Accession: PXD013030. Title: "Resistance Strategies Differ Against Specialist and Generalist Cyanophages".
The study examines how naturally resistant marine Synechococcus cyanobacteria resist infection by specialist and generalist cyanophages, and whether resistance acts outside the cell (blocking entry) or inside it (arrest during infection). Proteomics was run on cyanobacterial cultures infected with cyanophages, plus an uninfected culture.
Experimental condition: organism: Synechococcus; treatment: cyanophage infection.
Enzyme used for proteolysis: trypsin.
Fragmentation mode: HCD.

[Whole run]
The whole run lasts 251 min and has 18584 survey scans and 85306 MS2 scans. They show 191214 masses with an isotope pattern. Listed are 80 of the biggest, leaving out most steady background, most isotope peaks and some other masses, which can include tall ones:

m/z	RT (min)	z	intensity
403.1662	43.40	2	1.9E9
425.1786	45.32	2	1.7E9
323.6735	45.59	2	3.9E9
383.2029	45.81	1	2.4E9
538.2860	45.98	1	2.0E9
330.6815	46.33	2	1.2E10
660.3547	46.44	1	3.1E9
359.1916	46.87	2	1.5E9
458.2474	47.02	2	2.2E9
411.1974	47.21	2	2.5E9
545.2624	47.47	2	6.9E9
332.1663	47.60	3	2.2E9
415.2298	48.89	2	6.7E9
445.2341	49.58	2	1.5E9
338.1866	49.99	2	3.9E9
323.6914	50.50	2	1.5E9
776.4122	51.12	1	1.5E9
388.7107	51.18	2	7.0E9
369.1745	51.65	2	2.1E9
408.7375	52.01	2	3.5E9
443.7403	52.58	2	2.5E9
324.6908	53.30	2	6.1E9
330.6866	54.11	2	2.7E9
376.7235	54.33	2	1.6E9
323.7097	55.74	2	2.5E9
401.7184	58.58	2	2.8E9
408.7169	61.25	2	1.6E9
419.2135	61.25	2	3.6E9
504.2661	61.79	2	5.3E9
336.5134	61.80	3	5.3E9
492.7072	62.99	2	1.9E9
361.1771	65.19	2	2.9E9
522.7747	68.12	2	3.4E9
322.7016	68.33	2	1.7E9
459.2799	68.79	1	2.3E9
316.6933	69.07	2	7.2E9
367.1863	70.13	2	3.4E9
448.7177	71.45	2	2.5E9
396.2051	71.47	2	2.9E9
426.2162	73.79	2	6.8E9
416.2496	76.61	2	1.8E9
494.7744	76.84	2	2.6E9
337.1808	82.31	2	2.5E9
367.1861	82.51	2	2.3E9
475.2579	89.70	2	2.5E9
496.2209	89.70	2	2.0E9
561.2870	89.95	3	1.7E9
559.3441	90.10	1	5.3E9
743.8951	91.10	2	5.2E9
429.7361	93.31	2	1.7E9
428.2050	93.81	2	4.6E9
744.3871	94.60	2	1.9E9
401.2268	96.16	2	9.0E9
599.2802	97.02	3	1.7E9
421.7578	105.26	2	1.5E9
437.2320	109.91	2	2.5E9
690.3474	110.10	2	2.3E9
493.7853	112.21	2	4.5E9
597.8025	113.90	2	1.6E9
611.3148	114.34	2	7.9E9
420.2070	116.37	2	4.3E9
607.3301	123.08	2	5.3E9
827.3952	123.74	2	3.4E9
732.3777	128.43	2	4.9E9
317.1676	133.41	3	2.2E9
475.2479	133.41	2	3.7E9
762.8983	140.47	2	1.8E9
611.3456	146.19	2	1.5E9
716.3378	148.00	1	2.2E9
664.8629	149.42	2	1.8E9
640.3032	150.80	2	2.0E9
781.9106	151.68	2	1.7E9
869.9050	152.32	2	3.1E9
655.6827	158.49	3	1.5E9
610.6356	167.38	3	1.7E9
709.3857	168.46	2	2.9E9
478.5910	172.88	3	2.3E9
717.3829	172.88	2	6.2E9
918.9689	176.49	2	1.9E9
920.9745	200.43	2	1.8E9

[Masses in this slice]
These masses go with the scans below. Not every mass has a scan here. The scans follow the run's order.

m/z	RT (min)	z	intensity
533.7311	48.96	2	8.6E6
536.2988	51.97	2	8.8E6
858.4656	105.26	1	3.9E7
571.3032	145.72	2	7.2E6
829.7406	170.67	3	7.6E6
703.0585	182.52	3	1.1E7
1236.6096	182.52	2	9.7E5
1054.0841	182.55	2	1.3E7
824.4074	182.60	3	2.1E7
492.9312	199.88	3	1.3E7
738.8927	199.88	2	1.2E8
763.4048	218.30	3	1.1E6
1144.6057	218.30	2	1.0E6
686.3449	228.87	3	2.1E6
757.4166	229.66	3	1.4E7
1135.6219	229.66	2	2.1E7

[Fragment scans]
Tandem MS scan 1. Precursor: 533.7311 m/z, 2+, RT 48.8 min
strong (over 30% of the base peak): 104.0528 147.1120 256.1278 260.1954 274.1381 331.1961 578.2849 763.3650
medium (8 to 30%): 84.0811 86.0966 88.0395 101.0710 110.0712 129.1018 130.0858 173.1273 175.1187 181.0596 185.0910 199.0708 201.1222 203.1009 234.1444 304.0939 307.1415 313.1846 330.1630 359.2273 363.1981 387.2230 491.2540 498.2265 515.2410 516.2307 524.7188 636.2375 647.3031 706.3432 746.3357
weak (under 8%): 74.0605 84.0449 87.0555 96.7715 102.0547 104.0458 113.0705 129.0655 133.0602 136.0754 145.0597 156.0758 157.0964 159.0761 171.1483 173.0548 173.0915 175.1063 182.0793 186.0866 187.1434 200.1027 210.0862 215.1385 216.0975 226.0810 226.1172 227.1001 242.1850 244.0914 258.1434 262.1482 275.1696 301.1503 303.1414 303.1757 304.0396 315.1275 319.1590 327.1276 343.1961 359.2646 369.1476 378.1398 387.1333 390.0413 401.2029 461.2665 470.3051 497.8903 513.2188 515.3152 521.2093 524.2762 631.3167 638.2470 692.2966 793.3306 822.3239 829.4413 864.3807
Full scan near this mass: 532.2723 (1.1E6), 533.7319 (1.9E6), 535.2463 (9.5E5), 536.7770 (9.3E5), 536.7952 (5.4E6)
Fragment assignments:
ion	m/z
T immonium	74.0605
Q-NH3 immonium	84.0449
a1	88.0395
Q immonium	101.0710
M immonium	104.0528
a2	145.0597
b2	173.0548
y1	175.1187
y2	262.1482
b3	304.0939
y3	363.1981
y4	491.2540
p-H2O++	524.7188
y5	578.2849
y6	706.3432
y7-NH3	746.3357
y7	763.3650
Leading candidate: DGMGQSQTSR (confident)

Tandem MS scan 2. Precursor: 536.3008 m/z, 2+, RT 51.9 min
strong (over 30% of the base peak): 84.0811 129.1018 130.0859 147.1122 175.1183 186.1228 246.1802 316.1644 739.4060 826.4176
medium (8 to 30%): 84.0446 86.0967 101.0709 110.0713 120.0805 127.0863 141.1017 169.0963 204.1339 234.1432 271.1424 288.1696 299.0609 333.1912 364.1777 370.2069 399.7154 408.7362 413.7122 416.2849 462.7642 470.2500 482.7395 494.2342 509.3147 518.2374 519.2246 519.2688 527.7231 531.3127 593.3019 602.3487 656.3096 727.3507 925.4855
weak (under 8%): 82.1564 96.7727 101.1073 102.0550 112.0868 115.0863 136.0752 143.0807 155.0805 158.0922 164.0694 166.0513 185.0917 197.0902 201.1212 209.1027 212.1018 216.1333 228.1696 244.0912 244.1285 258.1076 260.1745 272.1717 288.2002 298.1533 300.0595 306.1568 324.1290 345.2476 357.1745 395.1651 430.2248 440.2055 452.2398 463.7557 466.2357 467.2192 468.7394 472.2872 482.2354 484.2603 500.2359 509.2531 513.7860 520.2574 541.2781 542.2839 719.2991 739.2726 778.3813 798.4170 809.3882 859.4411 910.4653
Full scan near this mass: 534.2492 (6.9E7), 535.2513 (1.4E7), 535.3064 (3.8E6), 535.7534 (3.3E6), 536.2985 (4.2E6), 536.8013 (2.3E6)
Fragment assignments:
ion	m/z
K-NH3 immonium	84.0811
K immonium	101.1073
H immonium	110.0713
F immonium	120.0805
y1-H2O	129.1018
y1-NH3	130.0859
y1	147.1122
internal-HA	209.1027
y2-H2O	228.1696
y2	246.1802
internal-ADA	258.1076
b2-NH3	316.1644
internal-HAD	324.1290
b2	333.1912
y3	345.2476
internal-ADAV	357.1745
b6++	364.1777
y7++	370.2069
internal-HADA	395.1651
b7++	413.7122
y4	416.2849
b3-H2O	452.2398
y8++	462.7642
b3	470.2500
y5	531.3127
y6	602.3487
b5	656.3096
b6	727.3507
y7	739.4060
a7	798.4170
b7-NH3	809.3882
b7	826.4176
b8	925.4855
Leading candidate: FK[+57.0215]HADAVVK (leaning); alternatively [+57.0215]-FKHADAVVK (doubtful)
The fragments leave the site open.

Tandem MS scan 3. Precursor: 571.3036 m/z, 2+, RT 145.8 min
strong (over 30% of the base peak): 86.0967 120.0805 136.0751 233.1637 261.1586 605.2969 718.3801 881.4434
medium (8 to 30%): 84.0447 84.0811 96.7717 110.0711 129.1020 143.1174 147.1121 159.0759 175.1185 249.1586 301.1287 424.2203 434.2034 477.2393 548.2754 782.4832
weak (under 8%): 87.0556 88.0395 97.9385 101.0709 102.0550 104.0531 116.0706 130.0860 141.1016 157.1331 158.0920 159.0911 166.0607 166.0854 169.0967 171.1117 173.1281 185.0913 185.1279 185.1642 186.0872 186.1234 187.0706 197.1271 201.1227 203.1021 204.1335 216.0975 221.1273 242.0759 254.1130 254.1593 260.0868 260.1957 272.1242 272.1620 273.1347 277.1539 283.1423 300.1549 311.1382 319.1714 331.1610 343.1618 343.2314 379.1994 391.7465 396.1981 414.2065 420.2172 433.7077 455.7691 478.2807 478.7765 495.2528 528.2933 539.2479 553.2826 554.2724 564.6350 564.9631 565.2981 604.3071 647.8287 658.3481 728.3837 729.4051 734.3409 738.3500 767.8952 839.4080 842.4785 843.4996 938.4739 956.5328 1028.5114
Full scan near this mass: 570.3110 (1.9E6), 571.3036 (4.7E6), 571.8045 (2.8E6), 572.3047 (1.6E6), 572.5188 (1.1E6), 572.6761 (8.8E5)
Fragment assignments:
ion	m/z
L/I immonium	86.0967
F immonium	120.0805
Y immonium	136.0751
internal-LG-CO	143.1174
y1-NH3	158.0920
internal-GT	159.0759
internal-LG	171.1117
y1	175.1185
internal-GAG	186.0872
a2	233.1637
internal-YL-CO	249.1586
b2	261.1586
internal-YL	277.1539
internal-FY-CO	283.1423
internal-FY	311.1382
y3	319.1714
y4	420.2172
b3	424.2203
y5	477.2393
y6	548.2754
y7	605.2969
y8	718.3801
y9	881.4434
y10	1028.5114
Leading candidate: LFYLGAGTSGR (tentative); alternatively LFYIGAGTSGR (tentative)
The I/L forms fit the peaks equally well.

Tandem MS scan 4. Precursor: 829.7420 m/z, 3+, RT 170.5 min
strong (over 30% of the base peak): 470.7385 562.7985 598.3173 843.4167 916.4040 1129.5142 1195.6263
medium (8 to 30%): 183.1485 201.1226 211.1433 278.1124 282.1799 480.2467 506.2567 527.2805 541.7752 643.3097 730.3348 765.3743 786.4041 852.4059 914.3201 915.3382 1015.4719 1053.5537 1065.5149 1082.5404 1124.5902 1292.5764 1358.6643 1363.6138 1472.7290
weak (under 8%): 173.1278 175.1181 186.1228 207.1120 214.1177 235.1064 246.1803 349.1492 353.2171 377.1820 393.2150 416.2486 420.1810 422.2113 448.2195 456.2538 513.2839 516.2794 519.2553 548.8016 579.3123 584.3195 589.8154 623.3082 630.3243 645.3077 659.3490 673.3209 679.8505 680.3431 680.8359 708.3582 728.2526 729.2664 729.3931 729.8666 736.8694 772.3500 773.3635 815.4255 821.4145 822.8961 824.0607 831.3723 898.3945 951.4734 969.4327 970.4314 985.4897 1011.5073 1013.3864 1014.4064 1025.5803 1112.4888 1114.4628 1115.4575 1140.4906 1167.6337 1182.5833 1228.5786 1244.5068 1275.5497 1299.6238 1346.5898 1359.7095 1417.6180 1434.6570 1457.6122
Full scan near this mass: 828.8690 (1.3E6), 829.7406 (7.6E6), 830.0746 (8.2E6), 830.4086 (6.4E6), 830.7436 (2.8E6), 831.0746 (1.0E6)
Fragment assignments:
ion	m/z
internal-LP-CO	183.1485
internal-NV-CO	186.1228
internal-AY-CO	207.1120
internal-LP	211.1433
internal-NV	214.1177
internal-AY	235.1064
y2	246.1803
internal-YN	278.1124
internal-PIA	282.1799
internal-AYN	349.1492
internal-PIAA	353.2171
internal-YNV	377.1820
y3	393.2150
y4-CH4SO	416.2486
b7++	422.2113
internal-AYNV	448.2195
b8++	470.7385
y4	480.2467
internal-PIAAY	516.2794
b9++	527.2805
b10++	562.7985
y5-CH4SO	579.3123
b11++	598.3173
internal-PIAAYN	630.3243
y5	643.3097
b12++	679.8505
y6-CH4SO	708.3582
b6	730.3348
b13++	736.8694
y7-CH4SO	765.3743
y6	772.3500
b14++	786.4041
a7	815.4255
y15++	822.8961
p-NH3+++	824.0607
b7	843.4167
y8-CH4SO	852.4059
y8-H2O	898.3945
y8	916.4040
y9-CH4SO	951.4734
y9	1015.4719
b9	1053.5537
y10-CH4SO	1065.5149
y10-NH3	1112.4888
b10	1124.5902
y10	1129.5142
a11	1167.6337
b11	1195.6263
y11-CH4SO	1228.5786
y11-NH3	1275.5497
y11	1292.5764
y12-CH4SO	1299.6238
y12-NH3	1346.5898
y12	1363.6138
y13-NH3	1417.6180
y13	1434.6570
b13	1472.7290
Leading candidate: LRN[+0.9840]ESELPIAAYNVSGEYSM[+15.9949]VK (leaning)

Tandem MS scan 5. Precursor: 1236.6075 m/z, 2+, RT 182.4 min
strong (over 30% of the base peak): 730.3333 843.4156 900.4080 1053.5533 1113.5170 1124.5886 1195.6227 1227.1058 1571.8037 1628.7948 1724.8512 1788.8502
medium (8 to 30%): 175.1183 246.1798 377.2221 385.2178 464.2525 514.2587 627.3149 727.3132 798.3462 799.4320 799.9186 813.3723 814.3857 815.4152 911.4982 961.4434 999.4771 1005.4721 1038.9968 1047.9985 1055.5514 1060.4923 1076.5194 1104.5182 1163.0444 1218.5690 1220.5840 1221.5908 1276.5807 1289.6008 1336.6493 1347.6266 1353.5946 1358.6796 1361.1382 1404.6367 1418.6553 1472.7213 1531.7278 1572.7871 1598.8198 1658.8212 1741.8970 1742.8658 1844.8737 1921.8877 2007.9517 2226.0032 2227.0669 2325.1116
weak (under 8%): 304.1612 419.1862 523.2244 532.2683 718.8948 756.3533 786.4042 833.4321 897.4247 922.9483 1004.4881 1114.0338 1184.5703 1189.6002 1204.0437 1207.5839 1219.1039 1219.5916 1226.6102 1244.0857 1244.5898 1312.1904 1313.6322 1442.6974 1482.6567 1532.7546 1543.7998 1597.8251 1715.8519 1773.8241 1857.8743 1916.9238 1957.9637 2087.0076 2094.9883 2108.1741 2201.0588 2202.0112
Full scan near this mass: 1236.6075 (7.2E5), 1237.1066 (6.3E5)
Fragment assignments:
ion	m/z
y2	246.1798
y3	377.2221
b3	385.2178
y4	464.2525
b4	514.2587
y5	627.3149
b6	730.3333
y6	756.3533
b14++	786.4042
y7	813.3723
b7	843.4156
y8	900.4080
b17++	922.9483
y9	999.4771
b18++	1004.4881
b19-H2O++	1038.9968
b19++	1047.9985
b9	1053.5533
b20-H2O++	1104.5182
y10	1113.5170
b10	1124.5886
b21++	1163.0444
b11	1195.6227
p-H2O++	1227.1058
y11	1276.5807
y12	1347.6266
b12	1358.6796
y13	1418.6553
b13	1472.7213
y14	1531.7278
a14	1543.7998
b14	1571.8037
y15	1628.7948
b15	1658.8212
b16	1715.8519
y16-NH3	1724.8512
y16	1741.8970
b17	1844.8737
y18	1957.9637
b18	2007.9517
y19	2087.0076
b19	2094.9883
y20	2202.0112
b20	2226.0032
b21	2325.1116
Leading candidate: LRN[+0.9840]ESELPIAAYNVSGEYSMVK isolated at M+1 (fairly confident)

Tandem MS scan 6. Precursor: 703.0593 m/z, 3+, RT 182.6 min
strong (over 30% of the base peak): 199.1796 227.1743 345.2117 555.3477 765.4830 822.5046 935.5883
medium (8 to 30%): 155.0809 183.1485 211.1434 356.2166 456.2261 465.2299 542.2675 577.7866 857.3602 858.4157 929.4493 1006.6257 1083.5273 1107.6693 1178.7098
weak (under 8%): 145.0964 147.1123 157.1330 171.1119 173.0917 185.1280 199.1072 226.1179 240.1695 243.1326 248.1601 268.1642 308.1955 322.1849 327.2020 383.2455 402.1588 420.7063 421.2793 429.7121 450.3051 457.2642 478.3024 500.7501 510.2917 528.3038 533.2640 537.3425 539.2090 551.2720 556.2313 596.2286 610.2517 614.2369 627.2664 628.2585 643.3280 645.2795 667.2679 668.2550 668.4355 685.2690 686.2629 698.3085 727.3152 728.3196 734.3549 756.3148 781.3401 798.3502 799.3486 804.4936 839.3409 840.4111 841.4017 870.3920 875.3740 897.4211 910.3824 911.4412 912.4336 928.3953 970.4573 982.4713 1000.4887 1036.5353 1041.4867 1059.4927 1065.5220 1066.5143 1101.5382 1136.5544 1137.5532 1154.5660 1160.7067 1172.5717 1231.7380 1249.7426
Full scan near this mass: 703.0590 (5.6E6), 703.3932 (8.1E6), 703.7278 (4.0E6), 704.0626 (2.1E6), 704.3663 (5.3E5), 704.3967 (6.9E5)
Fragment assignments:
ion	m/z
internal-TA-CO	145.0964
y1	147.1123
internal-GP	155.0809
internal-AI-CO	157.1330
internal-IG	171.1119
internal-TA	173.0917
internal-PI-CO	183.1485
internal-AI	185.1280
internal-PT	199.1072
a2	199.1796
internal-PI	211.1434
b2	227.1743
internal-IE	243.1326
y2	248.1601
internal-IGP	268.1642
internal-PIP	308.1955
y3-H2O	327.2020
y3	345.2117
b3	356.2166
y7++	383.2455
internal-TADN	402.1588
internal-PIPL	421.2793
b4	457.2642
b5-H2O	510.2917
b5	528.3038
y5-H2O	537.3425
y5	555.3477
b6	643.3280
y6	668.4355
y7	765.4830
y8-H2O	804.4936
y8	822.5046
b8-H2O	840.4111
b8	858.4157
b9-H2O	911.4412
b9-NH3	912.4336
b9	929.4493
y9	935.5883
b10-H2O	982.4713
b10	1000.4887
y10	1006.6257
b11-H2O	1083.5273
b11	1101.5382
y11	1107.6693
b12-H2O	1154.5660
y12-H2O	1160.7067
b12	1172.5717
y12	1178.7098
y13-H2O	1231.7380
y13	1249.7426
Leading candidate: IIETADNTAATAIGPIPLPTK (confident)

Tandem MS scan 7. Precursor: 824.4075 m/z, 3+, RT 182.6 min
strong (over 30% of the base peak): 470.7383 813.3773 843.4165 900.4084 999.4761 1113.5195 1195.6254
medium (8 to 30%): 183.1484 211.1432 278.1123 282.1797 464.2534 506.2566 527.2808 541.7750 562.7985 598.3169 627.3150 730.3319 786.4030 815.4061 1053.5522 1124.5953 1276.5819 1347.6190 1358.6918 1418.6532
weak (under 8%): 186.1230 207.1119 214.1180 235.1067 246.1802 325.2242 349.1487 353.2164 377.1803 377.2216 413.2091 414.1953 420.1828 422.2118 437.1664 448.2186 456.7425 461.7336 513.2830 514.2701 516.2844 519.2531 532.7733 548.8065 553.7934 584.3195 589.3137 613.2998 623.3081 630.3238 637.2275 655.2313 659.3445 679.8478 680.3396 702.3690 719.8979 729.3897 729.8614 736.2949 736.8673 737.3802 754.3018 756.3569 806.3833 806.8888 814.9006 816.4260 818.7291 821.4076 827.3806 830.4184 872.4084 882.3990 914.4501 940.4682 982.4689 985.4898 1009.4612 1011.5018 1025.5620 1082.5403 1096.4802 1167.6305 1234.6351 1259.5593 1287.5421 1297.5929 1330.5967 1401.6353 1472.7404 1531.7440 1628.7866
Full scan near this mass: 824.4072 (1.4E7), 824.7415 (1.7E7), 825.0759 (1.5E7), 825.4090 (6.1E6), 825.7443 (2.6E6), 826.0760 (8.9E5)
Fragment assignments:
ion	m/z
internal-LP-CO	183.1484
internal-NV-CO	186.1230
internal-AY-CO	207.1119
internal-LP	211.1432
internal-NV	214.1180
internal-AY	235.1067
y2	246.1802
internal-YN	278.1123
internal-PIA	282.1797
internal-AYN	349.1487
internal-PIAA	353.2164
internal-YNV	377.1803
y3	377.2216
b7-H2O++	413.2091
internal-AAYN	420.1828
b7++	422.2118
internal-SGEY	437.1664
internal-AYNV	448.2186
b8-H2O++	461.7336
y4	464.2534
b8++	470.7383
b9++	527.2808
b10-H2O++	553.7934
b10++	562.7985
b11-H2O++	589.3137
b11++	598.3169
y5	627.3150
internal-PIAAYN	630.3238
b12++	679.8478
b6	730.3319
b13++	736.8673
y6	756.3569
b14++	786.4030
y15-NH3++	806.3833
y15-NH3++ 13C	806.8888
y7	813.3773
y15++	814.9006
p-NH3+++	818.7291
b15-NH3++	821.4076
b7	843.4165
y8-H2O	882.3990
y8	900.4084
b8	940.4682
y9	999.4761
a9	1025.5620
b9	1053.5522
y10	1113.5195
b10	1124.5953
a11	1167.6305
b11	1195.6254
y11-NH3	1259.5593
y11	1276.5819
y12-NH3	1330.5967
y12	1347.6190
b12	1358.6918
y13-NH3	1401.6353
y13	1418.6532
b13	1472.7404
y14	1531.7440
y15	1628.7866
Leading candidate: LRN[+0.9840]ESELPIAAYNVSGEYSMVK (leaning)

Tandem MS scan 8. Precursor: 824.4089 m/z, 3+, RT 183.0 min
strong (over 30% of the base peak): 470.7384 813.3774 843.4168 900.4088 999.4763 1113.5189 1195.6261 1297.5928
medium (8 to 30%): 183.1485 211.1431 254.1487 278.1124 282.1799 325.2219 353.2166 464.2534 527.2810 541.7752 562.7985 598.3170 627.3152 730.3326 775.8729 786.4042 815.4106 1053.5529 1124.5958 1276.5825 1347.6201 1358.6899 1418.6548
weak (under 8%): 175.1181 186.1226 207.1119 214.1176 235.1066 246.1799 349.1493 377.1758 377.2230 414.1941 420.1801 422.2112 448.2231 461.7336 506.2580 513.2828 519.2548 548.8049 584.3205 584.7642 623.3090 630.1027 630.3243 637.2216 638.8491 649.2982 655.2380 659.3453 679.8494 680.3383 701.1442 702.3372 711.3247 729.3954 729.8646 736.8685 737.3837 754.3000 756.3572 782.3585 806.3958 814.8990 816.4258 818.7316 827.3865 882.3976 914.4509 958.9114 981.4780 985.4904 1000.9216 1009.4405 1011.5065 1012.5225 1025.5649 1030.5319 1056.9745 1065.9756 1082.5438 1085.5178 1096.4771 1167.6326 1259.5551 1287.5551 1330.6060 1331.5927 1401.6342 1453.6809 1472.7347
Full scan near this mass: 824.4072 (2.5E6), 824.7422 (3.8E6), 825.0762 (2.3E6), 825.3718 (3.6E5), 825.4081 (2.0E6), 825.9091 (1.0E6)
Fragment assignments:
ion	m/z
internal-LP-CO	183.1485
internal-NV-CO	186.1226
internal-AY-CO	207.1119
internal-LP	211.1431
internal-NV	214.1176
internal-AY	235.1066
y2	246.1799
internal-YN	278.1124
internal-PIA	282.1799
internal-AYN	349.1493
internal-PIAA	353.2166
y3	377.2230
b7++	422.2112
b8-H2O++	461.7336
y4	464.2534
b8++	470.7384
b9++	527.2810
b10++	562.7985
b11++	598.3170
y5	627.3152
internal-PIAAYN	630.3243
b12++	679.8494
a6	702.3372
b6	730.3326
b13++	736.8685
y6	756.3572
b14++	786.4042
y7	813.3774
y15++	814.8990
p-NH3+++	818.7316
b7	843.4168
y8-H2O	882.3976
y8	900.4088
y9	999.4763
a9	1025.5649
b9	1053.5529
y10	1113.5189
b10	1124.5958
a11	1167.6326
b11	1195.6261
y11-NH3	1259.5551
y11	1276.5825
y12	1347.6201
b12	1358.6899
y13-NH3	1401.6342
y13	1418.6548
b13	1472.7347
Leading candidate: LRN[+0.9840]ESELPIAAYNVSGEYSMVK (leaning)

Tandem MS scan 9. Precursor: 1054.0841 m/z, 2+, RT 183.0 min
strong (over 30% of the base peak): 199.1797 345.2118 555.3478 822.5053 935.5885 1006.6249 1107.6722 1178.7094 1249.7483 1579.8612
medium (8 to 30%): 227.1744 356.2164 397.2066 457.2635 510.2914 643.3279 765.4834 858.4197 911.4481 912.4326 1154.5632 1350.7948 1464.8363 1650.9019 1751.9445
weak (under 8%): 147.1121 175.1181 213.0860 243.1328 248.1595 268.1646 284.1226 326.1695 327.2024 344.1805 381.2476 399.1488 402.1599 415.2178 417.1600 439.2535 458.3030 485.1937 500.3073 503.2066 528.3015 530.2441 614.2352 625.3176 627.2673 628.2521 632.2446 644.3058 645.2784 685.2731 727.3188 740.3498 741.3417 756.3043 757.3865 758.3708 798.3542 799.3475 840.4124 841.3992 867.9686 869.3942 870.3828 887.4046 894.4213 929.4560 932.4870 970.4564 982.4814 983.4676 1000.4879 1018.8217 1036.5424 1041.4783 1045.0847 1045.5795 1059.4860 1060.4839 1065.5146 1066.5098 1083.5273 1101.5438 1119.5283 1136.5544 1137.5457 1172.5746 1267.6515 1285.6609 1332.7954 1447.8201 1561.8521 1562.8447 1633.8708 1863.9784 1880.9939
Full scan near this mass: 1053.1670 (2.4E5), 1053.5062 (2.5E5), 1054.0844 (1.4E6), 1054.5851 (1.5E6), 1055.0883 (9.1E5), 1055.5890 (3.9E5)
Same neutral mass as scan 6, in a different charge state and at about the same time. Recurring here: scan 6's y5, y7, y8, y9, y10, y11, y12 and y13.
Fragment assignments:
ion	m/z
y1	147.1121
a2	199.1797
b2	227.1744
internal-IE	243.1328
y2	248.1595
internal-IGP	268.1646
internal-IET-H2O	326.1695
y3-H2O	327.2024
internal-IET	344.1805
y3	345.2118
b3	356.2164
internal-IGPI	381.2476
internal-TADN	402.1599
internal-IETA	415.2178
internal-ETAD	417.1600
b4-H2O	439.2535
b4	457.2635
a5	500.3073
b5-H2O	510.2914
b5	528.3015
y5	555.3478
b6-H2O	625.3176
b6	643.3279
b7-NH3	740.3498
y7	765.4834
y8	822.5053
b8-H2O	840.4124
b8	858.4197
y18-NH3++	867.9686
b9-H2O	911.4481
b9-NH3	912.4326
b9	929.4560
y19-NH3++	932.4870
y9	935.5885
b10-H2O	982.4814
b10-NH3	983.4676
b10	1000.4879
y10	1006.6249
p-H2O++	1045.0847
p-H2O++ 13C	1045.5795
b11-H2O	1083.5273
b11	1101.5438
y11	1107.6722
b12-H2O	1154.5632
b12	1172.5746
y12	1178.7094
y13	1249.7483
b13-H2O	1267.6515
b13	1285.6609
y14	1350.7948
y15-NH3	1447.8201
y15	1464.8363
y16-H2O	1561.8521
y16-NH3	1562.8447
y16	1579.8612
y17-NH3	1633.8708
y17	1650.9019
y18	1751.9445
y19-NH3	1863.9784
y19	1880.9939
Leading candidate: IIETADNTAATAIGPIPLPTK (confident)

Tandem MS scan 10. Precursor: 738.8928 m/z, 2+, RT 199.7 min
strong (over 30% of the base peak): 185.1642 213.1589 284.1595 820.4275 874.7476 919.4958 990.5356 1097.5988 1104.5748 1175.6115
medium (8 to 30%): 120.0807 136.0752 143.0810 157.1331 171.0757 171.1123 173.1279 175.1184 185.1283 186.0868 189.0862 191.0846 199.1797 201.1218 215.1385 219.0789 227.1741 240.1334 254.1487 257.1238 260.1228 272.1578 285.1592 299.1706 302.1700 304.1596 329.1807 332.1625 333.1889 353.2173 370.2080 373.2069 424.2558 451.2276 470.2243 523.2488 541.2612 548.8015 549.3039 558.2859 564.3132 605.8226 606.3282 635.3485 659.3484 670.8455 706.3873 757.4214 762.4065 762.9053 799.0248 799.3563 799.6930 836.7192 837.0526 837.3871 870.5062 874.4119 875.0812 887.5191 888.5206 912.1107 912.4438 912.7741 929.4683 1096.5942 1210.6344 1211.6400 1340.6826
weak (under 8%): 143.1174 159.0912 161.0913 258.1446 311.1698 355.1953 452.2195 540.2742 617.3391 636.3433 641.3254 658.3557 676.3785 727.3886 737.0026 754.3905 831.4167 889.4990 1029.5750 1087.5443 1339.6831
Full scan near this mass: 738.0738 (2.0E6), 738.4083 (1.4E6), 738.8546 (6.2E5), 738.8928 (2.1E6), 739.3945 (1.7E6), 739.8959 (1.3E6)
Fragment assignments:
ion	m/z
F immonium	120.0807
internal-AA	143.0810
internal-AV-CO	143.1174
internal-LA-CO	157.1331
a2	161.0913
b2-H2O	171.0757
internal-AV	171.1123
y1	175.1184
internal-LA	185.1283
internal-AN	186.0868
b2	189.0862
internal-TL	215.1385
internal-ANA	257.1238
b3-H2O	284.1595
internal-LAN	299.1706
b3	302.1700
y2	304.1596
b4-H2O	355.1953
internal-LANA	370.2080
b4	373.2069
y3	451.2276
b5-NH3	470.2243
b6-H2O	540.2742
b6-NH3	541.2612
b6	558.2859
y4	564.3132
y5	635.3485
y12-NH3++	636.3433
y6	706.3873
y7	820.4275
y8	919.4958
y9	990.5356
y10-NH3	1087.5443
y10	1104.5748
y11	1175.6115
Leading candidate: STLANAVNAALFQ[+0.9840]R (confident)

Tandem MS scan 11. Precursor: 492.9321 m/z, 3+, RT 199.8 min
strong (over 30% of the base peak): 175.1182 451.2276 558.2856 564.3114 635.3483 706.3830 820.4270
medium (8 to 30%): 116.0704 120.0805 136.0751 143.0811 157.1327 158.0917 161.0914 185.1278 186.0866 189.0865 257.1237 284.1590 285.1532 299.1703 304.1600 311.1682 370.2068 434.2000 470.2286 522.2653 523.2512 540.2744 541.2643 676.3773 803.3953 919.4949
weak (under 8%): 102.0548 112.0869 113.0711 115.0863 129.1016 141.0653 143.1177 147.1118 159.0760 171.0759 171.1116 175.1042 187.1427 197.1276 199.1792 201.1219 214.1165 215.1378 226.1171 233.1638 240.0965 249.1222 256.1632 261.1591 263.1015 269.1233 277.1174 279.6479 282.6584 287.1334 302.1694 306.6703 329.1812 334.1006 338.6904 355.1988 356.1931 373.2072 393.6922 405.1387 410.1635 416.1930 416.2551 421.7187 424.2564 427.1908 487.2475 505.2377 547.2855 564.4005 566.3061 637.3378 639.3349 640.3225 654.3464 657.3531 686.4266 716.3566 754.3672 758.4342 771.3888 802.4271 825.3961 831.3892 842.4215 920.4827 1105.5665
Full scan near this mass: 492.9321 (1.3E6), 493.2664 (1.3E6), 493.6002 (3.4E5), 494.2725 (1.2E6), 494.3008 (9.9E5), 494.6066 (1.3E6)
Same neutral mass as scan 10, at another charge and at about the same time. The peaks in common include scan 10's y1, y2, y3, y4, y5, y6, y7 and y8.
Fragment assignments:
ion	m/z
R-NH3 immonium	112.0869
internal-AA-CO	115.0863
F immonium	120.0805
internal-AA	143.0811
internal-AV-CO	143.1177
internal-LA-CO	157.1327
y1-NH3	158.0917
a2	161.0914
b2-H2O	171.0759
internal-AV	171.1116
y1	175.1182
internal-LA	185.1278
internal-AN	186.0866
internal-TL-CO	187.1427
b2	189.0865
internal-TL-H2O	197.1276
internal-VN	214.1165
internal-TL	215.1378
y3++	226.1171
internal-LF-CO	233.1638
internal-FQ[+0.9840]-CO	249.1222
internal-AAL	256.1632
internal-ANA	257.1237
internal-LF	261.1591
internal-FQ[+0.9840]	277.1174
y4++	282.6584
b3-H2O	284.1590
internal-NAV	285.1532
y2-NH3	287.1334
internal-LAN	299.1703
b3	302.1694
y2	304.1600
b4-H2O	355.1988
internal-ANAV	356.1931
internal-LANA	370.2068
b4	373.2072
y3-NH3	434.2000
y3	451.2276
b5	487.2475
b6-H2O	540.2744
b6-NH3	541.2643
y4-NH3	547.2855
b6	558.2856
y4	564.3114
y5	635.3483
b7-NH3	640.3225
b7	657.3531
y6	706.3830
b8-NH3	754.3672
b8	771.3888
y7-NH3	803.3953
y7	820.4270
y8	919.4949
Leading candidate: STLANAVNAALFQ[+0.9840]R (confident)

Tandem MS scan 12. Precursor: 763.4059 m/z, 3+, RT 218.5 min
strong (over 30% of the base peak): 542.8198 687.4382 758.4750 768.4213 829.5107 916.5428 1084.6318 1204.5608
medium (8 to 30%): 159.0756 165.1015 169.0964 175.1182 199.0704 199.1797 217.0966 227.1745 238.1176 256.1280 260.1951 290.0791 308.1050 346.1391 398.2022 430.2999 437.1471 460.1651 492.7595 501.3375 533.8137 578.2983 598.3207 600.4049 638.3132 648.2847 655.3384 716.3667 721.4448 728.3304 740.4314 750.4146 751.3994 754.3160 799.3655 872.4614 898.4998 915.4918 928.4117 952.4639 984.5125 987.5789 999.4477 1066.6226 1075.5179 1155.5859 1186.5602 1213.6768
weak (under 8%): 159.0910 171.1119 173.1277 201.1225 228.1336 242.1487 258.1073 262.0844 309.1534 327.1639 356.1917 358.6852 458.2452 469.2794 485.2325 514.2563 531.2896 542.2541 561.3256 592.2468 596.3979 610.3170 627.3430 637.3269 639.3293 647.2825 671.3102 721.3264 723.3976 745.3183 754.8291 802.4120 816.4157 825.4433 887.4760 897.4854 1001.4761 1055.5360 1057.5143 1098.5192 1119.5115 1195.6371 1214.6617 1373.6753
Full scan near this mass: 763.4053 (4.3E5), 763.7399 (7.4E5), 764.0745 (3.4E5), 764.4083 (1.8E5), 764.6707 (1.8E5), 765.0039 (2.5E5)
Fragment assignments:
ion	m/z
internal-AS	159.0756
internal-PA	169.0964
internal-LG	171.1119
a2	199.1797
b2	227.1745
internal-LGG	228.1336
internal-PAS-H2O	238.1176
internal-AGL	242.1487
internal-PAS	256.1280
internal-QE	258.1073
y2	260.1951
internal-C[+57.0215]E-CO	262.0844
internal-C[+57.0215]E	290.0791
internal-FC[+57.0215]	308.1050
internal-PASA	327.1639
internal-LGGQ	356.1917
internal-PASAA	398.2022
y4	430.2999
internal-FC[+57.0215]E	437.1471
b5	469.2794
internal-PASAAS	485.2325
y5	501.3375
y12-H2O++	533.8137
y12++	542.8198
b6	598.3207
y6	600.4049
a7	627.3430
b7-H2O	637.3269
b7-NH3	638.3132
b7	655.3384
y7	687.4382
a8	740.4314
b8-H2O	750.4146
b8-NH3	751.3994
y8	758.4750
b8	768.4213
y9	829.5107
b9-H2O	897.4854
b9	915.4918
y10	916.5428
y11	987.5789
b10-H2O	1057.5143
y12-H2O	1066.6226
b10	1075.5179
y12	1084.6318
b11-H2O	1186.5602
b11	1204.5608
y13	1213.6768
Leading candidate: LLGGQEGIFC[+57.0215]EPASAASVAGLLK (fairly confident)

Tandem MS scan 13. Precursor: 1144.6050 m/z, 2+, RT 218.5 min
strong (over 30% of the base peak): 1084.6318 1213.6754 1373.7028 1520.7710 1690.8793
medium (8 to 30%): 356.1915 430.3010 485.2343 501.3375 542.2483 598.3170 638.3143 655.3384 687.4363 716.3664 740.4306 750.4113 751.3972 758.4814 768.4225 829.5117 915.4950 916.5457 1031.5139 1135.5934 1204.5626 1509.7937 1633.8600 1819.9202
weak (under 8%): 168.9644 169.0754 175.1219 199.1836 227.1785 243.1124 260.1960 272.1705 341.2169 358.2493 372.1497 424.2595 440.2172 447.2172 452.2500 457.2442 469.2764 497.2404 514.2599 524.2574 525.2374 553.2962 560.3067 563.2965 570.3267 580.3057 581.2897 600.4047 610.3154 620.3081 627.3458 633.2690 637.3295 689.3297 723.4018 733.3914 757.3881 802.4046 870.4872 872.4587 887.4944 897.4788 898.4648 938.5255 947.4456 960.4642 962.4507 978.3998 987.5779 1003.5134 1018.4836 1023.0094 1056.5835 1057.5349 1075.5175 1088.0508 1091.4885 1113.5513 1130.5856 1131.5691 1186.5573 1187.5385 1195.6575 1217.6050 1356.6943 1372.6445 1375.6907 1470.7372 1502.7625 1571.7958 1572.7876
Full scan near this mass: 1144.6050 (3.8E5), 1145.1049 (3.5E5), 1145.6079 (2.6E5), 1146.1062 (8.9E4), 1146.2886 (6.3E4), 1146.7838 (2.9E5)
The same neutral mass as scan 12, in a different charge state and at about the same time. Shared peaks include that scan's y6, y7, y8, y9, y10, y11, y12 and y13.
Fragment assignments:
ion	m/z
y2	260.1960
b4	341.2169
internal-LGGQ	356.1915
internal-GGQE	372.1497
y4	430.3010
b5-NH3	452.2500
b5	469.2764
internal-PASAAS	485.2343
y5	501.3375
a6	570.3267
b6-H2O	580.3057
b6-NH3	581.2897
b6	598.3170
y6	600.4047
a7	627.3458
b7-H2O	637.3295
b7-NH3	638.3143
b7	655.3384
y7	687.4363
a8	740.4306
b8-H2O	750.4113
b8-NH3	751.3972
y8	758.4814
b8	768.4225
y9	829.5117
a9	887.4944
b9-H2O	897.4788
b9-NH3	898.4648
b9	915.4950
y10	916.5457
y11	987.5779
y21-NH3++	1023.0094
y21++	1031.5139
b10	1075.5175
y12	1084.6318
y22++	1088.0508
p-H2O++	1135.5934
b11-H2O	1186.5573
b11-NH3	1187.5385
y13-H2O	1195.6575
b11	1204.5626
y13	1213.6754
b13	1372.6445
y14	1373.7028
y15-H2O	1502.7625
y15	1520.7710
y16	1633.8600
y17	1690.8793
y18	1819.9202
Leading candidate: LLGGQEGIFC[+57.0215]EPASAASVAGLLK (fairly confident)

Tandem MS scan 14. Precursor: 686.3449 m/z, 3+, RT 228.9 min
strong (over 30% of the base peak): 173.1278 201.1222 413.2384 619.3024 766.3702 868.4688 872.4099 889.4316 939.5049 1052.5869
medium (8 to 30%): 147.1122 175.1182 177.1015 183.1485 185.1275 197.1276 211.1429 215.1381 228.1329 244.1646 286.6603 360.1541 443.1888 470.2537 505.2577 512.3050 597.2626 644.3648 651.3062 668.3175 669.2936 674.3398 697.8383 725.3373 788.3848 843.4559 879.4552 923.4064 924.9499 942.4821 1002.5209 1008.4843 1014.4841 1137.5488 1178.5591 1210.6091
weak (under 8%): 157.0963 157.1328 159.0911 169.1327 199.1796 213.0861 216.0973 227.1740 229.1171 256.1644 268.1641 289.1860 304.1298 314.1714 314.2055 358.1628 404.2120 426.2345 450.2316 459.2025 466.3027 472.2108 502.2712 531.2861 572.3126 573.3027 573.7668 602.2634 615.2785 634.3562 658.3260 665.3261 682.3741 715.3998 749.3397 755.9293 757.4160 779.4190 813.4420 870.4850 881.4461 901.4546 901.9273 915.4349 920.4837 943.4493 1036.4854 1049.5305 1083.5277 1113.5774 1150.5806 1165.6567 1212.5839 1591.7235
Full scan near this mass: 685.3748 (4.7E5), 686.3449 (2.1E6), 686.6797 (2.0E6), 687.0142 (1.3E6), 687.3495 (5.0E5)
Fragment assignments:
ion	m/z
y1	147.1122
b2	157.0963
y2-NH3	201.1222
b3	256.1644
y3	289.1860
y4	404.2120
b5	466.3027
y5	505.2577
y6	619.3024
internal-PISGFY	665.3261
y7-NH3	749.3397
b8	757.4160
y7	766.3702
y8	879.4552
b9	920.4837
b10	1049.5305
y10	1137.5488
a11	1150.5806
b11	1178.5591
y14	1591.7235
Leading candidate: VGVPISGFYEEIFNTDAAK (confident)

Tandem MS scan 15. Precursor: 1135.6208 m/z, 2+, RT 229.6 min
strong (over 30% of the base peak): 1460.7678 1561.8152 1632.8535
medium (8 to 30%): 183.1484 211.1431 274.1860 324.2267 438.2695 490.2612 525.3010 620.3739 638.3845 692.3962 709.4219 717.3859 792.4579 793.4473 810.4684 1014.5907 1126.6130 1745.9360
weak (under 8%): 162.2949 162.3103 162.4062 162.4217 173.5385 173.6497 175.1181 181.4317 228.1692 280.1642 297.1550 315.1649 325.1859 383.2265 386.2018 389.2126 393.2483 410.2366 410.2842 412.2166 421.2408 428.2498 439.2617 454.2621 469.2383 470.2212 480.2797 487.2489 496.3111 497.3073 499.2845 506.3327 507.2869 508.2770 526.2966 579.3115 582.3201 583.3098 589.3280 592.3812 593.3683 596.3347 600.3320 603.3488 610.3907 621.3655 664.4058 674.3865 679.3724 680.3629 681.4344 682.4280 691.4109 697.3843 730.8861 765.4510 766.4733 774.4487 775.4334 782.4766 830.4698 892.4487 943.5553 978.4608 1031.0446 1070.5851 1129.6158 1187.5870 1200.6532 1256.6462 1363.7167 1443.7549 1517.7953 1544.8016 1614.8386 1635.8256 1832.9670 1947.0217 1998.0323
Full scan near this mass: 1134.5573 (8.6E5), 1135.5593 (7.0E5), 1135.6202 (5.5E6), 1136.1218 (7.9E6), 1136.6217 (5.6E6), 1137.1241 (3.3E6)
Fragment assignments:
ion	m/z
y1	175.1181
a2	183.1484
b2	211.1431
y2	274.1860
internal-LNS-H2O	297.1550
internal-LNS	315.1649
b3	324.2267
internal-LATP	383.2265
internal-NSLA	386.2018
y3	389.2126
b4-NH3	421.2408
internal-LLNS	428.2498
b4	438.2695
y4	490.2612
a5	497.3073
b5-H2O	507.2869
b5-NH3	508.2770
b5	525.3010
y5	589.3280
a6	610.3907
b6-H2O	620.3739
b6	638.3845
b7-H2O	691.4109
b7-NH3	692.3962
b7	709.4219
y6	717.3859
y13++	730.8861
a8	782.4766
b8-H2O	792.4579
b8-NH3	793.4473
b8	810.4684
y7	830.4698
y8	943.5553
y9	1014.5907
b10	1070.5851
p-H2O++	1126.6130
y10	1129.6158
y11	1200.6532
b12	1256.6462
y12	1363.7167
y13	1460.7678
y14-NH3	1544.8016
y14	1561.8152
y15-H2O	1614.8386
y15	1632.8535
y16	1745.9360
y17	1832.9670
y18	1947.0217
Leading candidate: PLLNSLATPYADALLQVTDVR (confident)

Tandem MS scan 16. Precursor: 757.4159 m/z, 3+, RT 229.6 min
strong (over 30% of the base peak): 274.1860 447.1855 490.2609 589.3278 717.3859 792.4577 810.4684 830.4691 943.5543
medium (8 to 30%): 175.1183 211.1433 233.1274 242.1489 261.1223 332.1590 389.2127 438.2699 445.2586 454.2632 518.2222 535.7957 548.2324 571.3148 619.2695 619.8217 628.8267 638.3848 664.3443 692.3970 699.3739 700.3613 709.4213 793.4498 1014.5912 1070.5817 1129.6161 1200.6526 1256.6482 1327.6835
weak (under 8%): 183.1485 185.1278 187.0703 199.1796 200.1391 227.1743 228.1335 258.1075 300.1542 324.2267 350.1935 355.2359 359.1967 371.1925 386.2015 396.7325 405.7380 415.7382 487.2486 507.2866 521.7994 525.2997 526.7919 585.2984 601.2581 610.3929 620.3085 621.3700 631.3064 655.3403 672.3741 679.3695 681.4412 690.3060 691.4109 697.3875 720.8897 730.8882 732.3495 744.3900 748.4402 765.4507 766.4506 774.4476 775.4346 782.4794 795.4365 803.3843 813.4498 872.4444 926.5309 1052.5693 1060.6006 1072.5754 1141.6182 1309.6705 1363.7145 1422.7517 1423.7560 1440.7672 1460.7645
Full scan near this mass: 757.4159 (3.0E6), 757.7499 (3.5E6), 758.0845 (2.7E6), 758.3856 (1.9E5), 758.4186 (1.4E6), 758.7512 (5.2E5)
Same neutral mass as scan 15, at another charge and at about the same time. Recurring here: scan 15's y7, y8, y9, y10, y11, y12, y13 and y13++.
Fragment assignments:
ion	m/z
y1	175.1183
a2	183.1485
internal-LA	185.1278
internal-AD	187.0703
internal-LL-CO	199.1796
internal-LN-CO	200.1391
b2	211.1433
internal-LL	227.1743
internal-LN	228.1335
internal-PY-CO	233.1274
internal-LQ	242.1489
internal-ADA	258.1075
internal-PY	261.1223
y2	274.1860
internal-DAL	300.1542
b3	324.2267
internal-PYA	332.1590
y6-H2O++	350.1935
y6++	359.1967
internal-ADAL	371.1925
internal-NSLA	386.2015
y3	389.2127
y7++	415.7382
b4	438.2699
internal-PYAD	447.1855
y4	490.2609
b5-H2O	507.2866
internal-PYADA	518.2222
b5	525.2997
y5-H2O	571.3148
y5	589.3278
a6	610.3929
internal-PYADAL	631.3064
b6	638.3848
b7-H2O	691.4109
b7-NH3	692.3970
y6-H2O	699.3739
y6-NH3	700.3613
b7	709.4213
y6	717.3859
y13++	730.8882
b8-H2O	792.4577
b8-NH3	793.4498
b8	810.4684
y7-NH3	813.4498
y7	830.4691
y8-NH3	926.5309
y8	943.5543
y9	1014.5912
b10-H2O	1052.5693
b10	1070.5817
y10	1129.6161
b11	1141.6182
y11	1200.6526
b12	1256.6482
b13-H2O	1309.6705
b13	1327.6835
y12	1363.7145
b14-H2O	1422.7517
b14-H2O 13C	1423.7560
b14	1440.7672
y13	1460.7645
Leading candidate: PLLNSLATPYADALLQVTDVR (confident)

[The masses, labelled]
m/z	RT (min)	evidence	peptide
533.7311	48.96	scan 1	DGMGQSQTSR
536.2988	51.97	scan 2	FK[+57.0215]HADAVVK (uncertain)
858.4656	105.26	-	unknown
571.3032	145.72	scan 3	LFYLGAGTSGR (I or L uncertain)
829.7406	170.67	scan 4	LRN[+0.9840]ESELPIAAYNVSGEYSM[+15.9949]VK (uncertain)
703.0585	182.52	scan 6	IIETADNTAATAIGPIPLPTK
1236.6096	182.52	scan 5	LRN[+0.9840]ESELPIAAYNVSGEYSMVK isolated at M+1
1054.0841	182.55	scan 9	IIETADNTAATAIGPIPLPTK
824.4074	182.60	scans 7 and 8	LRN[+0.9840]ESELPIAAYNVSGEYSMVK (uncertain)
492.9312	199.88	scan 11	STLANAVNAALFQ[+0.9840]R
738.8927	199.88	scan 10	STLANAVNAALFQ[+0.9840]R
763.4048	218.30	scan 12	LLGGQEGIFC[+57.0215]EPASAASVAGLLK
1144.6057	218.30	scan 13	LLGGQEGIFC[+57.0215]EPASAASVAGLLK
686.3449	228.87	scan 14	VGVPISGFYEEIFNTDAAK
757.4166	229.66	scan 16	PLLNSLATPYADALLQVTDVR
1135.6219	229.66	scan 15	PLLNSLATPYADALLQVTDVR